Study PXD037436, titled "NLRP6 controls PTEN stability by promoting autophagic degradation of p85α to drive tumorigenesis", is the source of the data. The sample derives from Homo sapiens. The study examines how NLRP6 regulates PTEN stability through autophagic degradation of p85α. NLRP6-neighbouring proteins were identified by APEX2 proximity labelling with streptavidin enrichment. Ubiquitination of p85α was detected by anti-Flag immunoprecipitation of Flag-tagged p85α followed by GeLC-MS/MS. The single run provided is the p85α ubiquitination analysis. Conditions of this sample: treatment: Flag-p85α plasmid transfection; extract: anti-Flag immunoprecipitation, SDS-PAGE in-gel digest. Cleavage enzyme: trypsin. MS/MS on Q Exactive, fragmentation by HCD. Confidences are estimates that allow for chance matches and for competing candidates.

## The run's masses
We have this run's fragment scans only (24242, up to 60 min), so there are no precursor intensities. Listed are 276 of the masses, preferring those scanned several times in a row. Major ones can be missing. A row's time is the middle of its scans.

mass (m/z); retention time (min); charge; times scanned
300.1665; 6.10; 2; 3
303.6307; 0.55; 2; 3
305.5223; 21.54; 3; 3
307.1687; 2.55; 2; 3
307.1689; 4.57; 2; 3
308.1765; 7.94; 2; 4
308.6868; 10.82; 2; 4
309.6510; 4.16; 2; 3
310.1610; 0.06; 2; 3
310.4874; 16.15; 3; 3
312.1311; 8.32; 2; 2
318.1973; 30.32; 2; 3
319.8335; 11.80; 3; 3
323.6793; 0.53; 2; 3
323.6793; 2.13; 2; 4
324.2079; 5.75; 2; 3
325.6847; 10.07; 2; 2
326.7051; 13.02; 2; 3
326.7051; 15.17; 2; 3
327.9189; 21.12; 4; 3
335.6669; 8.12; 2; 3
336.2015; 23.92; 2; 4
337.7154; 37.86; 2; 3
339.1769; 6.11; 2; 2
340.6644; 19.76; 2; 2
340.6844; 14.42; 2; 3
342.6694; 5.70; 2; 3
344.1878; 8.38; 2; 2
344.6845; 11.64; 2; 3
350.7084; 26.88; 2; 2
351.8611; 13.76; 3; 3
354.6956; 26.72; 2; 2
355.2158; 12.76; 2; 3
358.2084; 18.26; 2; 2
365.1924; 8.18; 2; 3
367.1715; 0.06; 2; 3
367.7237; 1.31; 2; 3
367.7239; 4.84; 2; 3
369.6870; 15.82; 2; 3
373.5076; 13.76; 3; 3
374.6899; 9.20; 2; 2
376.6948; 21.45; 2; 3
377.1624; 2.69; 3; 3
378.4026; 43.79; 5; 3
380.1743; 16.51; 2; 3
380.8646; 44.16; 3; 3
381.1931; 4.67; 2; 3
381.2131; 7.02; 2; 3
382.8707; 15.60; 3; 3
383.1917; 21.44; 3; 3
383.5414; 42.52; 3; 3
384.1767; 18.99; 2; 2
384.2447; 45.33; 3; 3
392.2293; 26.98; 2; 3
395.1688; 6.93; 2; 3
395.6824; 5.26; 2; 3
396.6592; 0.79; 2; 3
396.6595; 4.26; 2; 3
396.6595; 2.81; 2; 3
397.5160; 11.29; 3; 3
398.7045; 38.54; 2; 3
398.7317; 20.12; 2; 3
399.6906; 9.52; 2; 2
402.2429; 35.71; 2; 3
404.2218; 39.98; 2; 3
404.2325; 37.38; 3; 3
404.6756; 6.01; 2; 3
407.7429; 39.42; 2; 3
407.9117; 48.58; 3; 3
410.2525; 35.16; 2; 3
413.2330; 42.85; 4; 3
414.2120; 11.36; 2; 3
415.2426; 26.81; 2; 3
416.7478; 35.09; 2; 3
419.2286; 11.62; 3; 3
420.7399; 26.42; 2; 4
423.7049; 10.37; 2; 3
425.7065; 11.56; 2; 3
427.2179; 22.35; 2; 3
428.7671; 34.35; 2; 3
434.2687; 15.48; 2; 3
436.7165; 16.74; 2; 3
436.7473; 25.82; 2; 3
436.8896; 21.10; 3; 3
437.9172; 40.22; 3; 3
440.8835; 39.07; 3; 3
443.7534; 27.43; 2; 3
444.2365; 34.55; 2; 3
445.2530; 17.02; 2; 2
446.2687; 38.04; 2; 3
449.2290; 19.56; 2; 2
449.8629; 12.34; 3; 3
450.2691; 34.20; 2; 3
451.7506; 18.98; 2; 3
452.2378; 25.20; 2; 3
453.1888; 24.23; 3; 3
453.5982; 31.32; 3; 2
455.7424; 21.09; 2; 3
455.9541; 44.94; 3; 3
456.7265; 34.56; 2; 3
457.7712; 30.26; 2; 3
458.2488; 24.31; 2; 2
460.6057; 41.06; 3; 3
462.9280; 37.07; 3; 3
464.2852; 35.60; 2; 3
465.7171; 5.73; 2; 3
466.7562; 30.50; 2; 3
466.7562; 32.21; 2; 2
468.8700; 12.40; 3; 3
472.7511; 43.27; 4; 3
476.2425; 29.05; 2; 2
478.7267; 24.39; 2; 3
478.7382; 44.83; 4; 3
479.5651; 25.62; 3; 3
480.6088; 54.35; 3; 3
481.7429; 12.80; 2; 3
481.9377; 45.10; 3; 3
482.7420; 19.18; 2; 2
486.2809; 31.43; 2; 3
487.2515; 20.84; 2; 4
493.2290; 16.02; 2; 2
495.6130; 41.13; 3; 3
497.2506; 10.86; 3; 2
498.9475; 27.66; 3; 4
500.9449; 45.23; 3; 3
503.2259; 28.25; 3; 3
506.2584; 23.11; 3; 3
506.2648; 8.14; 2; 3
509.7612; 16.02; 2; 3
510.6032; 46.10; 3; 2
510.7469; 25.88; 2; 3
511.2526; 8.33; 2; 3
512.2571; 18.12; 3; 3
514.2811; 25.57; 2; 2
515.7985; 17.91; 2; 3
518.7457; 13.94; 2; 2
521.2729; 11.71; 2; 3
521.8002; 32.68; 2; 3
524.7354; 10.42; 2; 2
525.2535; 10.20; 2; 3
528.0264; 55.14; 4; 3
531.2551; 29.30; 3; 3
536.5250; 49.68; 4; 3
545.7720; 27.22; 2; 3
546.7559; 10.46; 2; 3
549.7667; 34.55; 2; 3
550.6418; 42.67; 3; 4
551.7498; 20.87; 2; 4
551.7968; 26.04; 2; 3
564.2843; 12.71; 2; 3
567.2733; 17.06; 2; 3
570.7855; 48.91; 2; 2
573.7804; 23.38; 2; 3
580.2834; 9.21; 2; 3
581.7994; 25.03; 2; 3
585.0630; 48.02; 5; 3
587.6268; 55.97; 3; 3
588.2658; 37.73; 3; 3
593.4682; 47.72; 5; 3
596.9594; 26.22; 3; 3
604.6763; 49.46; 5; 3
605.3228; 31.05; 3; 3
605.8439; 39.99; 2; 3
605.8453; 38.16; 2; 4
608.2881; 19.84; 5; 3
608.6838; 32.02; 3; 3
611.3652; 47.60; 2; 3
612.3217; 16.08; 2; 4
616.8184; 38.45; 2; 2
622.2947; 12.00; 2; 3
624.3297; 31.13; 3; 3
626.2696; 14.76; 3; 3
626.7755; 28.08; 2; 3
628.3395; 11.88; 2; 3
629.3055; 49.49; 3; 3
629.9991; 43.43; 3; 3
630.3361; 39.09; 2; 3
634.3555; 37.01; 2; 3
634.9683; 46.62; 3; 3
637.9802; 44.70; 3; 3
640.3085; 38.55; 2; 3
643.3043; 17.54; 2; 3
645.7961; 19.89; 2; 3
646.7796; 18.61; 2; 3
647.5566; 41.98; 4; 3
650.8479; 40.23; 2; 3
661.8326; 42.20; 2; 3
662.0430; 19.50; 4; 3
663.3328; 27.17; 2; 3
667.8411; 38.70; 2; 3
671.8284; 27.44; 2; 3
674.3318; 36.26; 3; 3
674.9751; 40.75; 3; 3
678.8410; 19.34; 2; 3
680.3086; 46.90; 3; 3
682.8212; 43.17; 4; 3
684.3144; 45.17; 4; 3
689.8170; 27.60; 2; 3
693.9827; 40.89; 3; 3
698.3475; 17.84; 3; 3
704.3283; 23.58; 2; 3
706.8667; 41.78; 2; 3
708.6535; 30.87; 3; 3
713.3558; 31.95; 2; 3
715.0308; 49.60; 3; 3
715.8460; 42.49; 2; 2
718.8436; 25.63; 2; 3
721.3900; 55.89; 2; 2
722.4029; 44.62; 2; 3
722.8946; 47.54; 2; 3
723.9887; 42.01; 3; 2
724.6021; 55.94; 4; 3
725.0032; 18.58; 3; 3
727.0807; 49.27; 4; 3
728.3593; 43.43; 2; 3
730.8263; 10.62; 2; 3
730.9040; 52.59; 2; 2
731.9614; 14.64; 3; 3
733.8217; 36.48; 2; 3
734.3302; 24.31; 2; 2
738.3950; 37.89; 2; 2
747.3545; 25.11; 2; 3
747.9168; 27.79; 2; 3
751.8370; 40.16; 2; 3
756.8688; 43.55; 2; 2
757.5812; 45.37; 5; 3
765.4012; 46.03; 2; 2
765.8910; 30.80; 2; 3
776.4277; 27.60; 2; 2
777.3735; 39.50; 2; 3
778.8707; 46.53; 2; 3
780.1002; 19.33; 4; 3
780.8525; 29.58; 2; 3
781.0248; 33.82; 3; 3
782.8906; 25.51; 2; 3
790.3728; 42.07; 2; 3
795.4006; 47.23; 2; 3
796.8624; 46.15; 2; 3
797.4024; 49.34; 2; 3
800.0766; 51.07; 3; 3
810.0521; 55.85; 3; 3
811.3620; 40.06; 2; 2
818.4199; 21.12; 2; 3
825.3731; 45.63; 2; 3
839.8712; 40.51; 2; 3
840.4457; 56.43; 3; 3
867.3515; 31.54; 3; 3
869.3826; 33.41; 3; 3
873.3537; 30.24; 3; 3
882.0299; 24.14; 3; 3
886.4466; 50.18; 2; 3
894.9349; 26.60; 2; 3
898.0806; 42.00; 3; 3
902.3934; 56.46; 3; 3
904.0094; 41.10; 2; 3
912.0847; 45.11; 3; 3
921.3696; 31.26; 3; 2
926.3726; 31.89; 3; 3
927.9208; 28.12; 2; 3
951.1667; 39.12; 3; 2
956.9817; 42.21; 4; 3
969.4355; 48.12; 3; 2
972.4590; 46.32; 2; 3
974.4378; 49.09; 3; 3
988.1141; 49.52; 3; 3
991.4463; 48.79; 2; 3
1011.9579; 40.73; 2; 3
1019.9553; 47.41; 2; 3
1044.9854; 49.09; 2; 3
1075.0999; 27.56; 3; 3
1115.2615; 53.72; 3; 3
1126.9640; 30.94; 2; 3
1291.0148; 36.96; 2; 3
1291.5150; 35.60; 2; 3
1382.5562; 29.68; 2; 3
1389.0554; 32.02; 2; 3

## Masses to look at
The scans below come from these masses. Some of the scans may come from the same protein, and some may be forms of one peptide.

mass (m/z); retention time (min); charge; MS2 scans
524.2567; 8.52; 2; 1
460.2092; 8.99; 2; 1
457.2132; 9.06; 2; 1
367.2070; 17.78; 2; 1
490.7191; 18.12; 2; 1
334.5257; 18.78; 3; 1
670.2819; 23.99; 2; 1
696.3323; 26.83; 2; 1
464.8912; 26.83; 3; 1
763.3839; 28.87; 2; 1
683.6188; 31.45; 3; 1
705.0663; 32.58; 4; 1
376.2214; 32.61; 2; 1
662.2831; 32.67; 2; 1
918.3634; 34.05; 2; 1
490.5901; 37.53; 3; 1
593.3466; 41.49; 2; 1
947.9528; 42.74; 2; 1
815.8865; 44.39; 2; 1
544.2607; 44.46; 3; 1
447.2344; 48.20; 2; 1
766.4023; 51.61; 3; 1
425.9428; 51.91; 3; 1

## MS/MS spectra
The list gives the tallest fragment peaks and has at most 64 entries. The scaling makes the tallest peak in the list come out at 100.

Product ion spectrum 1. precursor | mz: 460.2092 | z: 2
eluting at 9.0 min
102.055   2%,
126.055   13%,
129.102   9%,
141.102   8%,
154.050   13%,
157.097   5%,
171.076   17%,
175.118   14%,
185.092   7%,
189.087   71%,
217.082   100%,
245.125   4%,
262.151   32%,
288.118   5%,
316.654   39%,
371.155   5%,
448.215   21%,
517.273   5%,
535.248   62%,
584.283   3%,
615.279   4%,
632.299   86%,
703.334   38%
Peak annotations: 175.118 (y1), 262.151 (y2), 448.215 (y4), 535.248 (y5), 632.299 (y6), 316.654 (y6++), 703.334 (y7), 217.082 (b2), 288.118 (b3), 245.125 (y2-NH3), 615.279 (y6-NH3), 189.087 (a2), 157.097 (internal PS-CO), 185.092 (internal PS), 371.155 (internal PSGE), 102.055 (imm. E)
Leading candidate: SEAPSGESR
Confidence in the match: 0.99
Also possible: none
From: Eukaryotic translation initiation factor 3 subunit C (EIF3C, Q99613) (or a close relative)

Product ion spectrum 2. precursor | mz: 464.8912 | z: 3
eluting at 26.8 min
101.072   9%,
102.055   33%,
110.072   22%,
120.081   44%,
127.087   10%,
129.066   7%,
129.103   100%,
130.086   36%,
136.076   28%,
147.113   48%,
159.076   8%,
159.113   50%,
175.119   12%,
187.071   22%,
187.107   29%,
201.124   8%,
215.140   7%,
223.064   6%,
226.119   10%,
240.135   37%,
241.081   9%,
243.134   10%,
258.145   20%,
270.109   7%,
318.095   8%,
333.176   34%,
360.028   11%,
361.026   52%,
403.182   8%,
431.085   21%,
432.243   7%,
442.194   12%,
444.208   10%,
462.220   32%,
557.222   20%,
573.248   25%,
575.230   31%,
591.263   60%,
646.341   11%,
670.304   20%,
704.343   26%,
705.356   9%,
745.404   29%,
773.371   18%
Peak annotations: 147.113 (y1), 333.176 (y3), 462.220 (y4), 591.263 (y5), 704.343 (y6), 258.145 (b2), 575.230 (b5), 129.103 (y1-H2O), 130.086 (y1-NH3), 444.208 (y4-H2O), 573.248 (y5-H2O), 240.135 (b2-H2O), 442.194 (b4-H2O), 557.222 (b5-H2O), 670.304 (b6-H2O), 102.055 (a1), 159.076 (internal EG-CO), 187.071 (internal EG), 215.140 (internal LE-CO), 243.134 (internal LE), 318.095 (internal SDD)
Leading candidate: EKSDDILEEGEK at M+1
Confidence in the match: 0.99
Also possible: none
From: tRNA (guanine(27)-N(2))-dimethyltransferase (TRMT1L, Q7Z2T5)

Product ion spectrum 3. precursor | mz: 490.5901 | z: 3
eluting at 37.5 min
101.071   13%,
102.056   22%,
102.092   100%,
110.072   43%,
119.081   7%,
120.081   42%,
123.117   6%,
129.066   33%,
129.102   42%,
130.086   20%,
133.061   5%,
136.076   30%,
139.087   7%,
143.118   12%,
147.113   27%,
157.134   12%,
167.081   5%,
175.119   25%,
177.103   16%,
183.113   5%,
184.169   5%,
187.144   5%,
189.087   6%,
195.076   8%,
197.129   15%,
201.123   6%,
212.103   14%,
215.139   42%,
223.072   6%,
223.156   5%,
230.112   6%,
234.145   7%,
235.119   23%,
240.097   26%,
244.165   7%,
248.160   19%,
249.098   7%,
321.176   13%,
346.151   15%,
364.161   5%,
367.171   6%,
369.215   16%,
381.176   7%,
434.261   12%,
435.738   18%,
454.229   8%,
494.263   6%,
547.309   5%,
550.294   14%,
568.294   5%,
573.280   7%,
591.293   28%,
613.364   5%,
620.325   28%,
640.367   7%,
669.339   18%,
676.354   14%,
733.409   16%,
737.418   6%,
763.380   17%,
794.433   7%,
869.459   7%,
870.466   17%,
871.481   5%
Peak annotations: 147.113 (y1), 234.145 (y2), 321.176 (y3), 434.261 (y4), 620.325 (y6), 733.409 (y7), 870.466 (y8), 435.738 (y8++), 550.294 (y10++), 129.102 (y1-H2O), 130.086 (y1-NH3), 240.097 (b2-H2O), 454.229 (b4-H2O), 102.056 (a1), 230.112 (a2), 367.171 (internal TQH), 101.071 (imm. Q), 110.072 (imm. H)
Leading candidate: EQITQHIADLSSK
Confidence in the match: 0.99
Also possible: none
From: DNA ligase 3 (LIG3, P49916)

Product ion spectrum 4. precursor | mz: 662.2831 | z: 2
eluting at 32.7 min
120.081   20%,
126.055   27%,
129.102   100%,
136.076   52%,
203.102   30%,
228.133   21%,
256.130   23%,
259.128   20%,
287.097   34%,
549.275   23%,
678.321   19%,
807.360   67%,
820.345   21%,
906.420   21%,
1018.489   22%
Peak annotations: 549.275 (y4), 678.321 (y5), 807.360 (y6), 906.420 (y7), 287.097 (b3), 136.076 (imm. Y)
Leading candidate: DGNMVEENPYR
Confidence in the match: 0.99
Also possible: none
From: tRNA (guanine(27)-N(2))-dimethyltransferase (TRMT1L, Q7Z2T5)

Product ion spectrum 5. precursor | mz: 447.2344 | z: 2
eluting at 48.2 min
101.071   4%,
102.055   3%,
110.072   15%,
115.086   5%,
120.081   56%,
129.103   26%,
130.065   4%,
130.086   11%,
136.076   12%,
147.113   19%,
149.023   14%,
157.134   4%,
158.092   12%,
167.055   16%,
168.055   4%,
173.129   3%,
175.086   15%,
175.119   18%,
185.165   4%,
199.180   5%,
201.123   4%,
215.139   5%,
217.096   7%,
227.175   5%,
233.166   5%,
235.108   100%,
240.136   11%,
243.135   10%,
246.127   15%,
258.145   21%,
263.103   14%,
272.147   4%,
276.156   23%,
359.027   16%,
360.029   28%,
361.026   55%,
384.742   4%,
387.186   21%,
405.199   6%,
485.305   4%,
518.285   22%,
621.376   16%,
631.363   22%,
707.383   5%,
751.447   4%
Peak annotations: 147.113 (y1), 276.156 (y2), 405.199 (y3), 518.285 (y4), 631.363 (y5), 263.103 (b2), 129.103 (y1-H2O), 130.086 (y1-NH3), 258.145 (y2-H2O), 387.186 (y3-H2O), 235.108 (a2), 199.180 (internal LL-CO), 215.139 (internal LE-CO), 227.175 (internal LL), 243.135 (internal LE), 102.055 (imm. E), 120.081 (imm. F)
Leading candidate: DFLLEEK
Confidence in the match: 0.99
Also possible: none
From: Inhibitor of Bruton tyrosine kinase (IBTK, Q9P2D0)

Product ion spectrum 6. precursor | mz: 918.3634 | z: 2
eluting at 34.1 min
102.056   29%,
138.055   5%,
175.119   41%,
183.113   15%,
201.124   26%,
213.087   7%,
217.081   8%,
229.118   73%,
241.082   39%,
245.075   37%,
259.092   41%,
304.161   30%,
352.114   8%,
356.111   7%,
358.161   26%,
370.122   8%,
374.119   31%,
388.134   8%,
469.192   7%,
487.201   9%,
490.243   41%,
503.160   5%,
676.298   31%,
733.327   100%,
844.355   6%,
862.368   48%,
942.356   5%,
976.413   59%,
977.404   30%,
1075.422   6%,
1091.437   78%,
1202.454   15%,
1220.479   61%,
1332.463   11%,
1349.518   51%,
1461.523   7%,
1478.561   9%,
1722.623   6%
Peak annotations: 175.119 (y1), 304.161 (y2), 490.243 (y3), 676.298 (y5), 733.327 (y6), 862.368 (y7), 976.413 (y8), 1091.437 (y9), 1220.479 (y10), 1349.518 (y11), 1478.561 (y12), 1722.623 (y14), 229.118 (b2), 358.161 (b3), 487.201 (b4), 844.355 (y7-H2O), 1202.454 (y10-H2O), 1461.523 (y12-NH3), 469.192 (b4-H2O), 201.124 (a2), 217.081 (internal DE-CO), 241.082 (internal EE-H2O), 245.075 (internal DE), 259.092 (internal EE), 356.111 (internal DEE-H2O), 370.122 (internal EEE-H2O), 374.119 (internal DEE), 388.134 (internal EEE), 503.160 (internal DEEE), 102.056 (imm. E)
Leading candidate: LDEEEEDNEGGEWER
Confidence in the match: 0.99
Also possible: none
From: Eukaryotic translation initiation factor 3 subunit C (EIF3C, Q99613)

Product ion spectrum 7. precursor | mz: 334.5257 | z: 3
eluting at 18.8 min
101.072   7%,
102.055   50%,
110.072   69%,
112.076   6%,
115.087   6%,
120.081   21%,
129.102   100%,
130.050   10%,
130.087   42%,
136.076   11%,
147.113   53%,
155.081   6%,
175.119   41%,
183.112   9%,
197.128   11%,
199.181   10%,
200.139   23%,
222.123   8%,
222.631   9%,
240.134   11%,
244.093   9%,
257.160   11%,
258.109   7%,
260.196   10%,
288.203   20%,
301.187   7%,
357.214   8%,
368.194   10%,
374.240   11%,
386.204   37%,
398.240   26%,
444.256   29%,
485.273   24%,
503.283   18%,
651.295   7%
Peak annotations: 147.113 (y1), 260.196 (y2), 374.240 (y3), 503.283 (y4), 257.160 (b2), 386.204 (b3), 129.102 (y1-H2O), 130.087 (y1-NH3), 357.214 (y3-NH3), 485.273 (y4-H2O), 240.134 (b2-NH3), 120.081 (b2-H2O++), 368.194 (b3-H2O), 101.072 (imm. Q), 102.055 (imm. E)
Leading candidate: KQELENLK
Confidence in the match: 0.99
Also possible: none
From: CCR4-NOT transcription complex subunit 10 (CNOT10, Q9H9A5) (or a close relative)

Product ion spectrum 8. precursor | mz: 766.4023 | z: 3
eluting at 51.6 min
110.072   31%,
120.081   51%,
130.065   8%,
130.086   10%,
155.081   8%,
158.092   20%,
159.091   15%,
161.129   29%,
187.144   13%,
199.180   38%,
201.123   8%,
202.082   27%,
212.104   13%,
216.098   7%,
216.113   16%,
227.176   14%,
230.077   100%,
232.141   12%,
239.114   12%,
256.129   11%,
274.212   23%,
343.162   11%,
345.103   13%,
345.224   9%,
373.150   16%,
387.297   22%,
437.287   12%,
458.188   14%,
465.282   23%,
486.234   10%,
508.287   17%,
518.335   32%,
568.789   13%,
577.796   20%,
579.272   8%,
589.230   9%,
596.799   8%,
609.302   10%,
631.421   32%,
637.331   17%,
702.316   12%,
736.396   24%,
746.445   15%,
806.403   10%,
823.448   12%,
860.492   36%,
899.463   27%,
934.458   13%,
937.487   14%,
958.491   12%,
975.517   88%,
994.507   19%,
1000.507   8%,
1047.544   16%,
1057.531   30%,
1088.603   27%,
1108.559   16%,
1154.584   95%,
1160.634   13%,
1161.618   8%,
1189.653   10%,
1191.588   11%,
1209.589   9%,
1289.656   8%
Peak annotations: -
Leading candidate: none found

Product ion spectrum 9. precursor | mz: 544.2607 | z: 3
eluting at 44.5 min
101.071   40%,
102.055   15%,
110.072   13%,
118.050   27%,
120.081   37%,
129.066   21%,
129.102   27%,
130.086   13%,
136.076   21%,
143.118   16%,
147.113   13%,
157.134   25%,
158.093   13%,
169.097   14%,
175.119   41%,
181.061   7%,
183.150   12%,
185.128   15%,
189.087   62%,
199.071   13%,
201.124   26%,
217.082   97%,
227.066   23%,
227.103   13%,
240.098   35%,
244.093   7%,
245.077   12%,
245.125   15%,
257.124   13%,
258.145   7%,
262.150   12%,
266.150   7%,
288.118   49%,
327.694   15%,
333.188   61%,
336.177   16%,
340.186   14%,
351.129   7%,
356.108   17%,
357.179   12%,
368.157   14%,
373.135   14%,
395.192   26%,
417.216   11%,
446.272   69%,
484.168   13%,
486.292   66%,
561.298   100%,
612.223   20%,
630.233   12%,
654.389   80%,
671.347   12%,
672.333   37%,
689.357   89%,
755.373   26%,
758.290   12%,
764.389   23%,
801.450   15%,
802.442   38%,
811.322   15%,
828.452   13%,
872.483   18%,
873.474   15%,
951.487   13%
Peak annotations: 175.119 (y1), 262.150 (y2), 333.188 (y3), 446.272 (y4), 561.298 (y5), 689.357 (y6), 802.442 (y7), 873.474 (y8), 245.077 (b2), 630.233 (b5), 758.290 (b6), 158.093 (y1-NH3), 245.125 (y2-NH3), 671.347 (y6-H2O), 672.333 (y6-NH3), 336.177 (y6-H2O++), 227.066 (b2-H2O), 356.108 (b3-H2O), 484.168 (b4-H2O), 612.223 (b5-H2O), 811.322 (b7-H2O), 102.055 (a1), 217.082 (a2), 157.134 (internal AL-CO), 185.128 (internal AL), 244.093 (internal QD), 257.124 (internal QQ), 357.179 (internal LQD), 373.135 (internal DEQ), 101.071 (imm. Q)
Leading candidate: EDEQQQALQDIASR
Confidence in the match: 0.99
Also possible: none
From: DNA ligase 3 (LIG3, P49916)

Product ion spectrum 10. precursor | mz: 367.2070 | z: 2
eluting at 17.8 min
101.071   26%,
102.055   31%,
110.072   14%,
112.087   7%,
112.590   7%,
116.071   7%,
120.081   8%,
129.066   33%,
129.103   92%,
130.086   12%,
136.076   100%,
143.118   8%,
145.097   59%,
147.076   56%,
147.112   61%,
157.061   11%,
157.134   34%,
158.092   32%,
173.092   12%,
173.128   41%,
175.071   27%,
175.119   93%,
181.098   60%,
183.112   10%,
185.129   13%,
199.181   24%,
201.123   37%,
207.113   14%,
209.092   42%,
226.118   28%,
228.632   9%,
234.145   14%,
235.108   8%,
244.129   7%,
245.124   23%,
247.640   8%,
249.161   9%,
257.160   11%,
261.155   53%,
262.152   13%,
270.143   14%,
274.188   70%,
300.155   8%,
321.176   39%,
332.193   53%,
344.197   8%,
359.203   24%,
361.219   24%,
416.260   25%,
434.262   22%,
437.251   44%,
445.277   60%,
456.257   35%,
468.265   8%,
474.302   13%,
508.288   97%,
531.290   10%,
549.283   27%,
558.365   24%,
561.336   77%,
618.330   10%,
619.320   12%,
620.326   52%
Against scan 3, the neutral mass is about 736.35 Da lighter. Shared peaks include that scan's y1, y2, y3, y4 and y6.
Peak annotations: 147.112 (y1), 234.145 (y2), 321.176 (y3), 434.262 (y4), 549.283 (y5), 620.326 (y6), 185.129 (b2), 300.155 (b3), 129.103 (y1-H2O), 130.086 (y1-NH3), 157.134 (a2)
Leading candidate: IADLSSK
Confidence in the match: 0.90
Also possible: none
From: DNA ligase 3 (LIG3, P49916)

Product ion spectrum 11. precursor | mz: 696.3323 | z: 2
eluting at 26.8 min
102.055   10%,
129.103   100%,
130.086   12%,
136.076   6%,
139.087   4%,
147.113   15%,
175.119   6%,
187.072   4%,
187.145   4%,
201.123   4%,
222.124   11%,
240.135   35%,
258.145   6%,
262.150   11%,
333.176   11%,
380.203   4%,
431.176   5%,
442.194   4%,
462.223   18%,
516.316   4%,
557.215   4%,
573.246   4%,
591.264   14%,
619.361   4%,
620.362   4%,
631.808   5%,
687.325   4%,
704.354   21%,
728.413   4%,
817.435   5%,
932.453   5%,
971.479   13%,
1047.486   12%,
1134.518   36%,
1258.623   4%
Peak annotations: 147.113 (y1), 333.176 (y3), 462.223 (y4), 591.264 (y5), 704.354 (y6), 817.435 (y7), 932.453 (y8), 1047.486 (y9), 1134.518 (y10), 631.808 (y11++), 258.145 (b2), 129.103 (y1-H2O), 130.086 (y1-NH3), 573.246 (y5-H2O), 240.135 (b2-H2O), 442.194 (b4-H2O), 557.215 (b5-H2O), 102.055 (a1), 687.325 (parent-H2O++), 187.072 (internal EG), 431.176 (internal SDDI)
Leading candidate: EKSDDILEEGEK
Confidence in the match: 0.99
Also possible: none
From: tRNA (guanine(27)-N(2))-dimethyltransferase (TRMT1L, Q7Z2T5)

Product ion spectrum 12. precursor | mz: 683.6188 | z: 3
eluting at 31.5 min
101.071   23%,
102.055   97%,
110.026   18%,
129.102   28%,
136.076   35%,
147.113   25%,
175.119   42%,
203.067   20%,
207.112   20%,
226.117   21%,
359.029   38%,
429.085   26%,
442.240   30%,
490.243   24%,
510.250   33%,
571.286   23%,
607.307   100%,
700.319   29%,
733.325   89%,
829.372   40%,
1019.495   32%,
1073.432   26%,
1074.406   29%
Against scan 6, the neutral mass is about 213.12 Da heavier. Recurring here: that scan's y1, y3 and y6. Moved by the same mass: scan 6's b2 to 442.240 (b3 here), b3 to 571.286 (b4 here), b4 to 700.319 (b5 here).
Peak annotations: 175.119 (y1), 490.243 (y3), 733.325 (y6), 442.240 (b3), 571.286 (b4), 700.319 (b5), 829.372 (b6), 1073.432 (b8), 1074.406 (y9-NH3), 102.055 (imm. E)
Leading candidate: [Carbamidomethyl]-RLDEEEEDNEGGEWER
Confidence in the match: 0.70
Also possible: none
From: Eukaryotic translation initiation factor 3 subunit C (EIF3C, Q99613), if the peptide is right

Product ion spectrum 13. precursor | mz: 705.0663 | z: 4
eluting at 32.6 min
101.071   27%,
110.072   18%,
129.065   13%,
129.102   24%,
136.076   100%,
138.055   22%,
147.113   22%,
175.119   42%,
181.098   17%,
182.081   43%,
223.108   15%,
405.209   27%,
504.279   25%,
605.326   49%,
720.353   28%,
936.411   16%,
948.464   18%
Peak annotations: 175.119 (y1), 405.209 (y3), 504.279 (y4), 605.326 (y5), 720.353 (y6), 223.108 (a2), 101.071 (imm. Q), 110.072 (imm. H), 136.076 (imm. Y)
Leading candidate: YSTPTYTGGQSESHVQSASEDTVTER
Confidence in the match: 0.60
Also possible: none
From: tRNA (guanine(27)-N(2))-dimethyltransferase (TRMT1L, Q7Z2T5), if the peptide is right

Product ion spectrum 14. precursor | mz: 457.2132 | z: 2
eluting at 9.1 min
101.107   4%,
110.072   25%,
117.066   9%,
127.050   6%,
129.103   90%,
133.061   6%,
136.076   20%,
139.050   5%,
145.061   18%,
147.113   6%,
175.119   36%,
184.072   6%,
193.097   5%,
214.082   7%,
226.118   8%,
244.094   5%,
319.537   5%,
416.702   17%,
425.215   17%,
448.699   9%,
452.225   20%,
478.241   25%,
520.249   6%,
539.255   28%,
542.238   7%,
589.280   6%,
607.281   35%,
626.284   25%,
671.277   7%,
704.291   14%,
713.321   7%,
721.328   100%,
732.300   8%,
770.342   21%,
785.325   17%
Peak annotations: 175.119 (y1), 542.238 (y4), 671.277 (y5), 785.325 (y6), 478.241 (y4-CH4SO), 607.281 (y5-CH4SO), 721.328 (y6-CH4SO), 226.118 (b2-NH3), 101.107 (a1), 425.215 (parent-CH4SO++), 448.699 (parent-NH3++), 136.076 (imm. Y)
Leading candidate: KNEGYM[Oxidation]R
Confidence in the match: 0.99
Also possible: none
From: Eukaryotic translation initiation factor 3 subunit C (EIF3C, Q99613) (or a close relative)

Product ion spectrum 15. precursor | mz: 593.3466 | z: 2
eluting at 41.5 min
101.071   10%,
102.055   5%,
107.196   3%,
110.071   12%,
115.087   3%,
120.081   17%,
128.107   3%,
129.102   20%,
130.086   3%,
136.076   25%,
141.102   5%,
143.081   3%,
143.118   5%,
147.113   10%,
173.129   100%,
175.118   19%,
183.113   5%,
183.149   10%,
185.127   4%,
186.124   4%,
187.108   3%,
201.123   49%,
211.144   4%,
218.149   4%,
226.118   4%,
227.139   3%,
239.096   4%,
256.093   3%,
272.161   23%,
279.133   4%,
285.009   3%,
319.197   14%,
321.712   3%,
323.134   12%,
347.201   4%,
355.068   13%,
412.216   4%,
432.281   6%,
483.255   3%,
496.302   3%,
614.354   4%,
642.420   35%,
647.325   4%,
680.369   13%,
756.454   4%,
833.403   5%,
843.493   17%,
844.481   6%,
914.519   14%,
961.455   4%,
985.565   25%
Peak annotations: 147.113 (y1), 218.149 (y2), 319.197 (y3), 432.281 (y4), 642.420 (y6), 321.712 (y6++), 756.454 (y7), 843.493 (y8), 914.519 (y9), 985.565 (y10), 201.123 (b2), 272.161 (b3), 129.102 (y1-H2O), 130.086 (y1-NH3), 183.113 (b2-H2O), 412.216 (b5-H2O), 173.129 (a2), 115.087 (internal AA-CO), 143.081 (internal AA), 183.149 (internal PI-CO), 185.127 (internal LA), 211.144 (internal PI)
Leading candidate: SLAASNPILTAK
Confidence in the match: 0.99
Also possible: none
From: Telomerase-binding protein EST1A (SMG6, Q86US8)

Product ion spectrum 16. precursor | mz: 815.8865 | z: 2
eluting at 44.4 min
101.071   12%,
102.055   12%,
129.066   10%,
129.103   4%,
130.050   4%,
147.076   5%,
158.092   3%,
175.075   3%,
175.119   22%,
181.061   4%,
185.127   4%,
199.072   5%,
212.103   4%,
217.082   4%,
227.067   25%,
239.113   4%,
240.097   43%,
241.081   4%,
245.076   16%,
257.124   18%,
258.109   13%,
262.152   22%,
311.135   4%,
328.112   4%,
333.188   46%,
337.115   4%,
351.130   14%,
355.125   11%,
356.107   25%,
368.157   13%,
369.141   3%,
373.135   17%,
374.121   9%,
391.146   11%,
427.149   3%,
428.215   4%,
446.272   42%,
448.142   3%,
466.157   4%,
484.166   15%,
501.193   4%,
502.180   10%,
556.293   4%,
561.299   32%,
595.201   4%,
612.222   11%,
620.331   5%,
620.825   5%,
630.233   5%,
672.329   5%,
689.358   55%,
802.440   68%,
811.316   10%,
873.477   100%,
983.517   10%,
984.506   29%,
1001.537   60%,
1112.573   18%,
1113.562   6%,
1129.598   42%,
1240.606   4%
Same neutral mass as scan 9, at another charge and at about the same time. Recurring here: that scan's y1, y2, y3, y4, y5, y6, y7 and y8.
Peak annotations: 175.119 (y1), 262.152 (y2), 333.188 (y3), 446.272 (y4), 561.299 (y5), 689.358 (y6), 802.440 (y7), 873.477 (y8), 1001.537 (y9), 1129.598 (y10), 245.076 (b2), 374.121 (b3), 502.180 (b4), 630.233 (b5), 158.092 (y1-NH3), 672.329 (y6-NH3), 983.517 (y9-H2O), 984.506 (y9-NH3), 1112.573 (y10-NH3), 556.293 (y10-H2O++), 620.331 (y11-H2O++), 620.825 (y11-NH3++), 227.067 (b2-H2O), 356.107 (b3-H2O), 484.166 (b4-H2O), 612.222 (b5-H2O), 811.316 (b7-H2O), 102.055 (a1), 217.082 (a2), 185.127 (internal AL), 240.097 (internal EQ-H2O), 257.124 (internal QQ), 258.109 (internal EQ), 355.125 (internal DEQ-H2O), 373.135 (internal DEQ), 428.215 (internal ALQD), 501.193 (internal DEQQ), 101.071 (imm. Q)
Leading candidate: EDEQQQALQDIASR
Confidence in the match: 0.99
Also possible: none
From: DNA ligase 3 (LIG3, P49916)

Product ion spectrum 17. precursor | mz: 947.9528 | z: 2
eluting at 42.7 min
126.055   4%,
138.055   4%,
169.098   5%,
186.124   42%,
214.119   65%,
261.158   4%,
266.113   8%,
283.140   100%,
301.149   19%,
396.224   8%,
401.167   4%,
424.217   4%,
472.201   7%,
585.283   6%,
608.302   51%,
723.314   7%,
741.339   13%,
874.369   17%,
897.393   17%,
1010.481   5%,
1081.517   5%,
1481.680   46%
Peak annotations: 261.158 (y2), 424.217 (y3), 608.302 (y5), 897.393 (y8), 1010.481 (y9), 1081.517 (y10), 1481.680 (y14), 741.339 (y14++), 214.119 (b2), 301.149 (b3), 283.140 (b3-H2O), 396.224 (b4-H2O), 186.124 (a2), 401.167 (internal PSSE), 472.201 (internal PSSEA)
Leading candidate: NVSIPSSEALSSDPSYNK
Confidence in the match: 0.99
Also possible: none
From: Selenocysteine insertion sequence-binding protein 2 (SECISBP2, Q96T21)

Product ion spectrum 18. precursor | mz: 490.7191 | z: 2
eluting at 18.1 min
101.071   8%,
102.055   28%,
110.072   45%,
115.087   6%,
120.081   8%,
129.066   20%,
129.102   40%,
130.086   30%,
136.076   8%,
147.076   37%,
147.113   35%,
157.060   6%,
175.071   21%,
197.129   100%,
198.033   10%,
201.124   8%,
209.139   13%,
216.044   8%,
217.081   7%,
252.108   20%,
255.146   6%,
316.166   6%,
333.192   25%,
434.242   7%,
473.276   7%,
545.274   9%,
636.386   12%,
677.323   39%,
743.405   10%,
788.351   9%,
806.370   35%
Peak annotations: 147.113 (y1), 333.192 (y2), 434.242 (y3), 677.323 (y5), 806.370 (y6), 175.071 (b2), 129.102 (y1-H2O), 130.086 (y1-NH3), 316.166 (y2-NH3), 545.274 (y4-NH3), 788.351 (y6-H2O), 157.060 (b2-H2O), 147.076 (a2), 217.081 (internal SE), 101.071 (imm. Q), 102.055 (imm. E)
Leading candidate: SSEDQTWK
Confidence in the match: 0.99
Also possible: none
From: Zinc finger CCCH domain-containing protein 7B (ZC3H7B, Q9UGR2)

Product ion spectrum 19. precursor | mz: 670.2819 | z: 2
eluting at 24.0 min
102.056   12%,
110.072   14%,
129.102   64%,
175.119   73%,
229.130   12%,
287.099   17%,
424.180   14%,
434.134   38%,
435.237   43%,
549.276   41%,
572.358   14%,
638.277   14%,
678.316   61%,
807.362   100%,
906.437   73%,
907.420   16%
Relative to scan 4, the neutral mass is about 16.00 Da heavier. The peaks in common include that scan's b3, y4, y5, y6 and y7.
Peak annotations: 175.119 (y1), 435.237 (y3), 549.276 (y4), 678.316 (y5), 807.362 (y6), 906.437 (y7), 287.099 (b3), 434.134 (b4), 102.056 (imm. E)
Leading candidate: DGNM[Oxidation]VEENPYR
Confidence in the match: 0.99
Also possible: none
From: tRNA (guanine(27)-N(2))-dimethyltransferase (TRMT1L, Q7Z2T5)

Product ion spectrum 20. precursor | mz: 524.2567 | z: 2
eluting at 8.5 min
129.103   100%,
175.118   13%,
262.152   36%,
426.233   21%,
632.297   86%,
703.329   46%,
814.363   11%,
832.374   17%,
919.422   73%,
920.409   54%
Against scan 1, the neutral mass is about 128.10 Da heavier. Shared peaks include scan 1's y1, y2, y6 and y7.
Peak annotations: 175.118 (y1), 262.152 (y2), 632.297 (y6), 703.329 (y7), 832.374 (y8), 919.422 (y9), 814.363 (y8-H2O)
Leading candidate: KSEAPSGESR
Confidence in the match: 0.99
Also possible: none
From: Eukaryotic translation initiation factor 3 subunit C (EIF3C, Q99613) (or a close relative)

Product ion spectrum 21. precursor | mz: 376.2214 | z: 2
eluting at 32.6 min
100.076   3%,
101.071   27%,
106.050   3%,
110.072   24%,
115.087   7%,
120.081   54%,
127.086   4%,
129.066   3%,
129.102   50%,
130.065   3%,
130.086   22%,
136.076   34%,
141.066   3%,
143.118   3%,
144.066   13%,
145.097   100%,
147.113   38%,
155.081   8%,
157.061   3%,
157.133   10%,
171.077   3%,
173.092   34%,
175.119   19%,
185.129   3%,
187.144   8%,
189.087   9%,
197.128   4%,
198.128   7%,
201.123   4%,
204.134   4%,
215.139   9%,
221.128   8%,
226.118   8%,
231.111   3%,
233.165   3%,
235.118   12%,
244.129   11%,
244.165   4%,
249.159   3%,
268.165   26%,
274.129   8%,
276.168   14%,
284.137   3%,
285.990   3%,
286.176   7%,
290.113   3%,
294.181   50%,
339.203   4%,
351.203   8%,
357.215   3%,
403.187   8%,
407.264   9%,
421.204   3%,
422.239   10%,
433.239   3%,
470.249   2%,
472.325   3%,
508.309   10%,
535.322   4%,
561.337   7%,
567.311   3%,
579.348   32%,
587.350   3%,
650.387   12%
Peak annotations: 147.113 (y1), 294.181 (y2), 407.264 (y3), 508.309 (y4), 579.348 (y5), 650.387 (y6), 173.092 (b2), 244.129 (b3), 129.102 (y1-H2O), 130.086 (y1-NH3), 561.337 (y5-H2O), 155.081 (b2-H2O), 226.118 (b3-H2O), 145.097 (a2), 187.144 (internal TL-CO), 197.128 (internal TL-H2O), 215.139 (internal TL), 268.165 (internal ATL-H2O), 286.176 (internal ATL), 357.215 (internal AATL), 120.081 (imm. F)
Leading candidate: TAATLFK
Confidence in the match: 0.99
Also possible: none
From: Unconventional myosin-Id (MYO1D, O94832)

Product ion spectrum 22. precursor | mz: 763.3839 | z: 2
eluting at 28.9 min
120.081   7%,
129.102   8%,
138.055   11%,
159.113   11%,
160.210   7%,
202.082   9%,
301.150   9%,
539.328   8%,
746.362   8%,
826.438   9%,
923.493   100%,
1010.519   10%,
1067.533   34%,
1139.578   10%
Peak annotations: 539.328 (y5), 826.438 (y8), 923.493 (y9), 1010.519 (y10), 1067.533 (y11), 301.150 (b3), 159.113 (a2), 202.082 (internal NS)
Leading candidate: SVNSAGSPESAPLGPR
Confidence in the match: 0.90
Also possible: none
From: Telomerase-binding protein EST1A (SMG6, Q86US8)

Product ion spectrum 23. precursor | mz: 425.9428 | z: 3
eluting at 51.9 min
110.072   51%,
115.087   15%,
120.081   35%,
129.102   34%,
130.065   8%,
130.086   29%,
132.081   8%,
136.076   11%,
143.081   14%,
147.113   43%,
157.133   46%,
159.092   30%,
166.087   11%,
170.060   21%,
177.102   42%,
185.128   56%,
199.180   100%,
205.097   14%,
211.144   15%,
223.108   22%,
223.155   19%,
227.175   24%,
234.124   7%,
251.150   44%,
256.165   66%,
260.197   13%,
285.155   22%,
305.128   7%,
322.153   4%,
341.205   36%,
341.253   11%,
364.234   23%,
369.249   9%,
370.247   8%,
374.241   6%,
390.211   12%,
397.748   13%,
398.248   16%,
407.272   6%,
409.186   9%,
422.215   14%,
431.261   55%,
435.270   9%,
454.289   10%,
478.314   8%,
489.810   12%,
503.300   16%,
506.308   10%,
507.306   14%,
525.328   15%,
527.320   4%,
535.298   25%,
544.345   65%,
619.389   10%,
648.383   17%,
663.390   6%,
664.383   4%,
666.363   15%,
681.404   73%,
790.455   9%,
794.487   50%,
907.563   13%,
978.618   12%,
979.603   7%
Peak annotations: 147.113 (y1), 260.197 (y2), 374.241 (y3), 431.261 (y4), 544.345 (y5), 681.404 (y6), 341.205 (y6++), 794.487 (y7), 397.748 (y7++), 907.563 (y8), 454.289 (y8++), 978.618 (y9), 489.810 (y9++), 525.328 (y10++), 227.175 (b2), 369.249 (b4), 129.102 (y1-H2O), 130.086 (y1-NH3), 527.320 (y5-NH3), 664.383 (y6-NH3), 199.180 (a2), 341.253 (a4), 115.087 (internal AA-CO), 143.081 (internal AA), 157.133 (internal LA-CO), 185.128 (internal LA), 223.155 (internal LH-CO), 251.150 (internal LH), 256.165 (internal LAA), 285.155 (internal LGN), 364.234 (internal ILH), 422.215 (internal HLGN), 435.270 (internal AILH), 110.072 (imm. H)
Leading candidate: ILAAILHLGNLK
Confidence in the match: 0.99
Also possible: none
From: Unconventional myosin-Id (MYO1D, O94832)

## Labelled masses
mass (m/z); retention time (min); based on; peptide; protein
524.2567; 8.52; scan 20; KSEAPSGESR; EIF3C (or a close relative)
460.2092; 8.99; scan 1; SEAPSGESR; EIF3C (or a close relative)
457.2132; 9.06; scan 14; KNEGYM[Oxidation]R; EIF3C (or a close relative)
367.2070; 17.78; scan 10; IADLSSK; LIG3
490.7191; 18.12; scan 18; SSEDQTWK; ZC3H7B
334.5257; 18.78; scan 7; KQELENLK; CNOT10 (or a close relative)
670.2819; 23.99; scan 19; DGNM[Oxidation]VEENPYR; TRMT1L
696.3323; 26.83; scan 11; EKSDDILEEGEK; TRMT1L
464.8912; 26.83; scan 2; EKSDDILEEGEK at M+1; TRMT1L
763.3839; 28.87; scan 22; SVNSAGSPESAPLGPR; SMG6
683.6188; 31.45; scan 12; [Carbamidomethyl]-RLDEEEEDNEGGEWER (uncertain); EIF3C, if the peptide is right
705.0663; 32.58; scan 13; YSTPTYTGGQSESHVQSASEDTVTER (uncertain); TRMT1L, if the peptide is right
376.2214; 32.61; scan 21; TAATLFK; MYO1D
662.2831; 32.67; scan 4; DGNMVEENPYR; TRMT1L
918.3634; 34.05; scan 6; LDEEEEDNEGGEWER; EIF3C
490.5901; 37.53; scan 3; EQITQHIADLSSK; LIG3
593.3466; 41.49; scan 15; SLAASNPILTAK; SMG6
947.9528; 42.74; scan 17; NVSIPSSEALSSDPSYNK; SECISBP2
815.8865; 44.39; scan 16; EDEQQQALQDIASR; LIG3
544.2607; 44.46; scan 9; EDEQQQALQDIASR; LIG3
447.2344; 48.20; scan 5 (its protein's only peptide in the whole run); DFLLEEK; IBTK (rests on one peptide)
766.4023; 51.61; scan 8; unknown; -
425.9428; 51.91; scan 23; ILAAILHLGNLK; MYO1D

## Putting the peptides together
- Scans 1, 6, 14 and 20: 4 peptides of Eukaryotic translation initiation factor 3 subunit C (EIF3C, Q99613). These scans cover residues 200-209, 289-303 and 894-900 of its 913 residues. 3 of the peptides could also come from a close relative. Scan 12 may belong here too.
- Scans 2, 4, 11 and 19: 2 peptides of tRNA (guanine(27)-N(2))-dimethyltransferase (TRMT1L, Q7Z2T5). These scans cover residues 335-346 and 499-509 of its 733 residues. Scan 13 may belong here too.
- Scans 3, 9, 10 and 16: 3 peptides of DNA ligase 3 (LIG3, P49916). These scans cover residues 175-187 and 390-403 of its 1009 residues.
- Scans 15 and 22: 2 peptides of Telomerase-binding protein EST1A (SMG6, Q86US8). These scans cover residues 418-433 and 792-803 of its 1419 residues.
- Scans 21 and 23: 2 peptides of Unconventional myosin-Id (MYO1D, O94832). These scans cover residues 270-281 and 563-569 of its 1006 residues.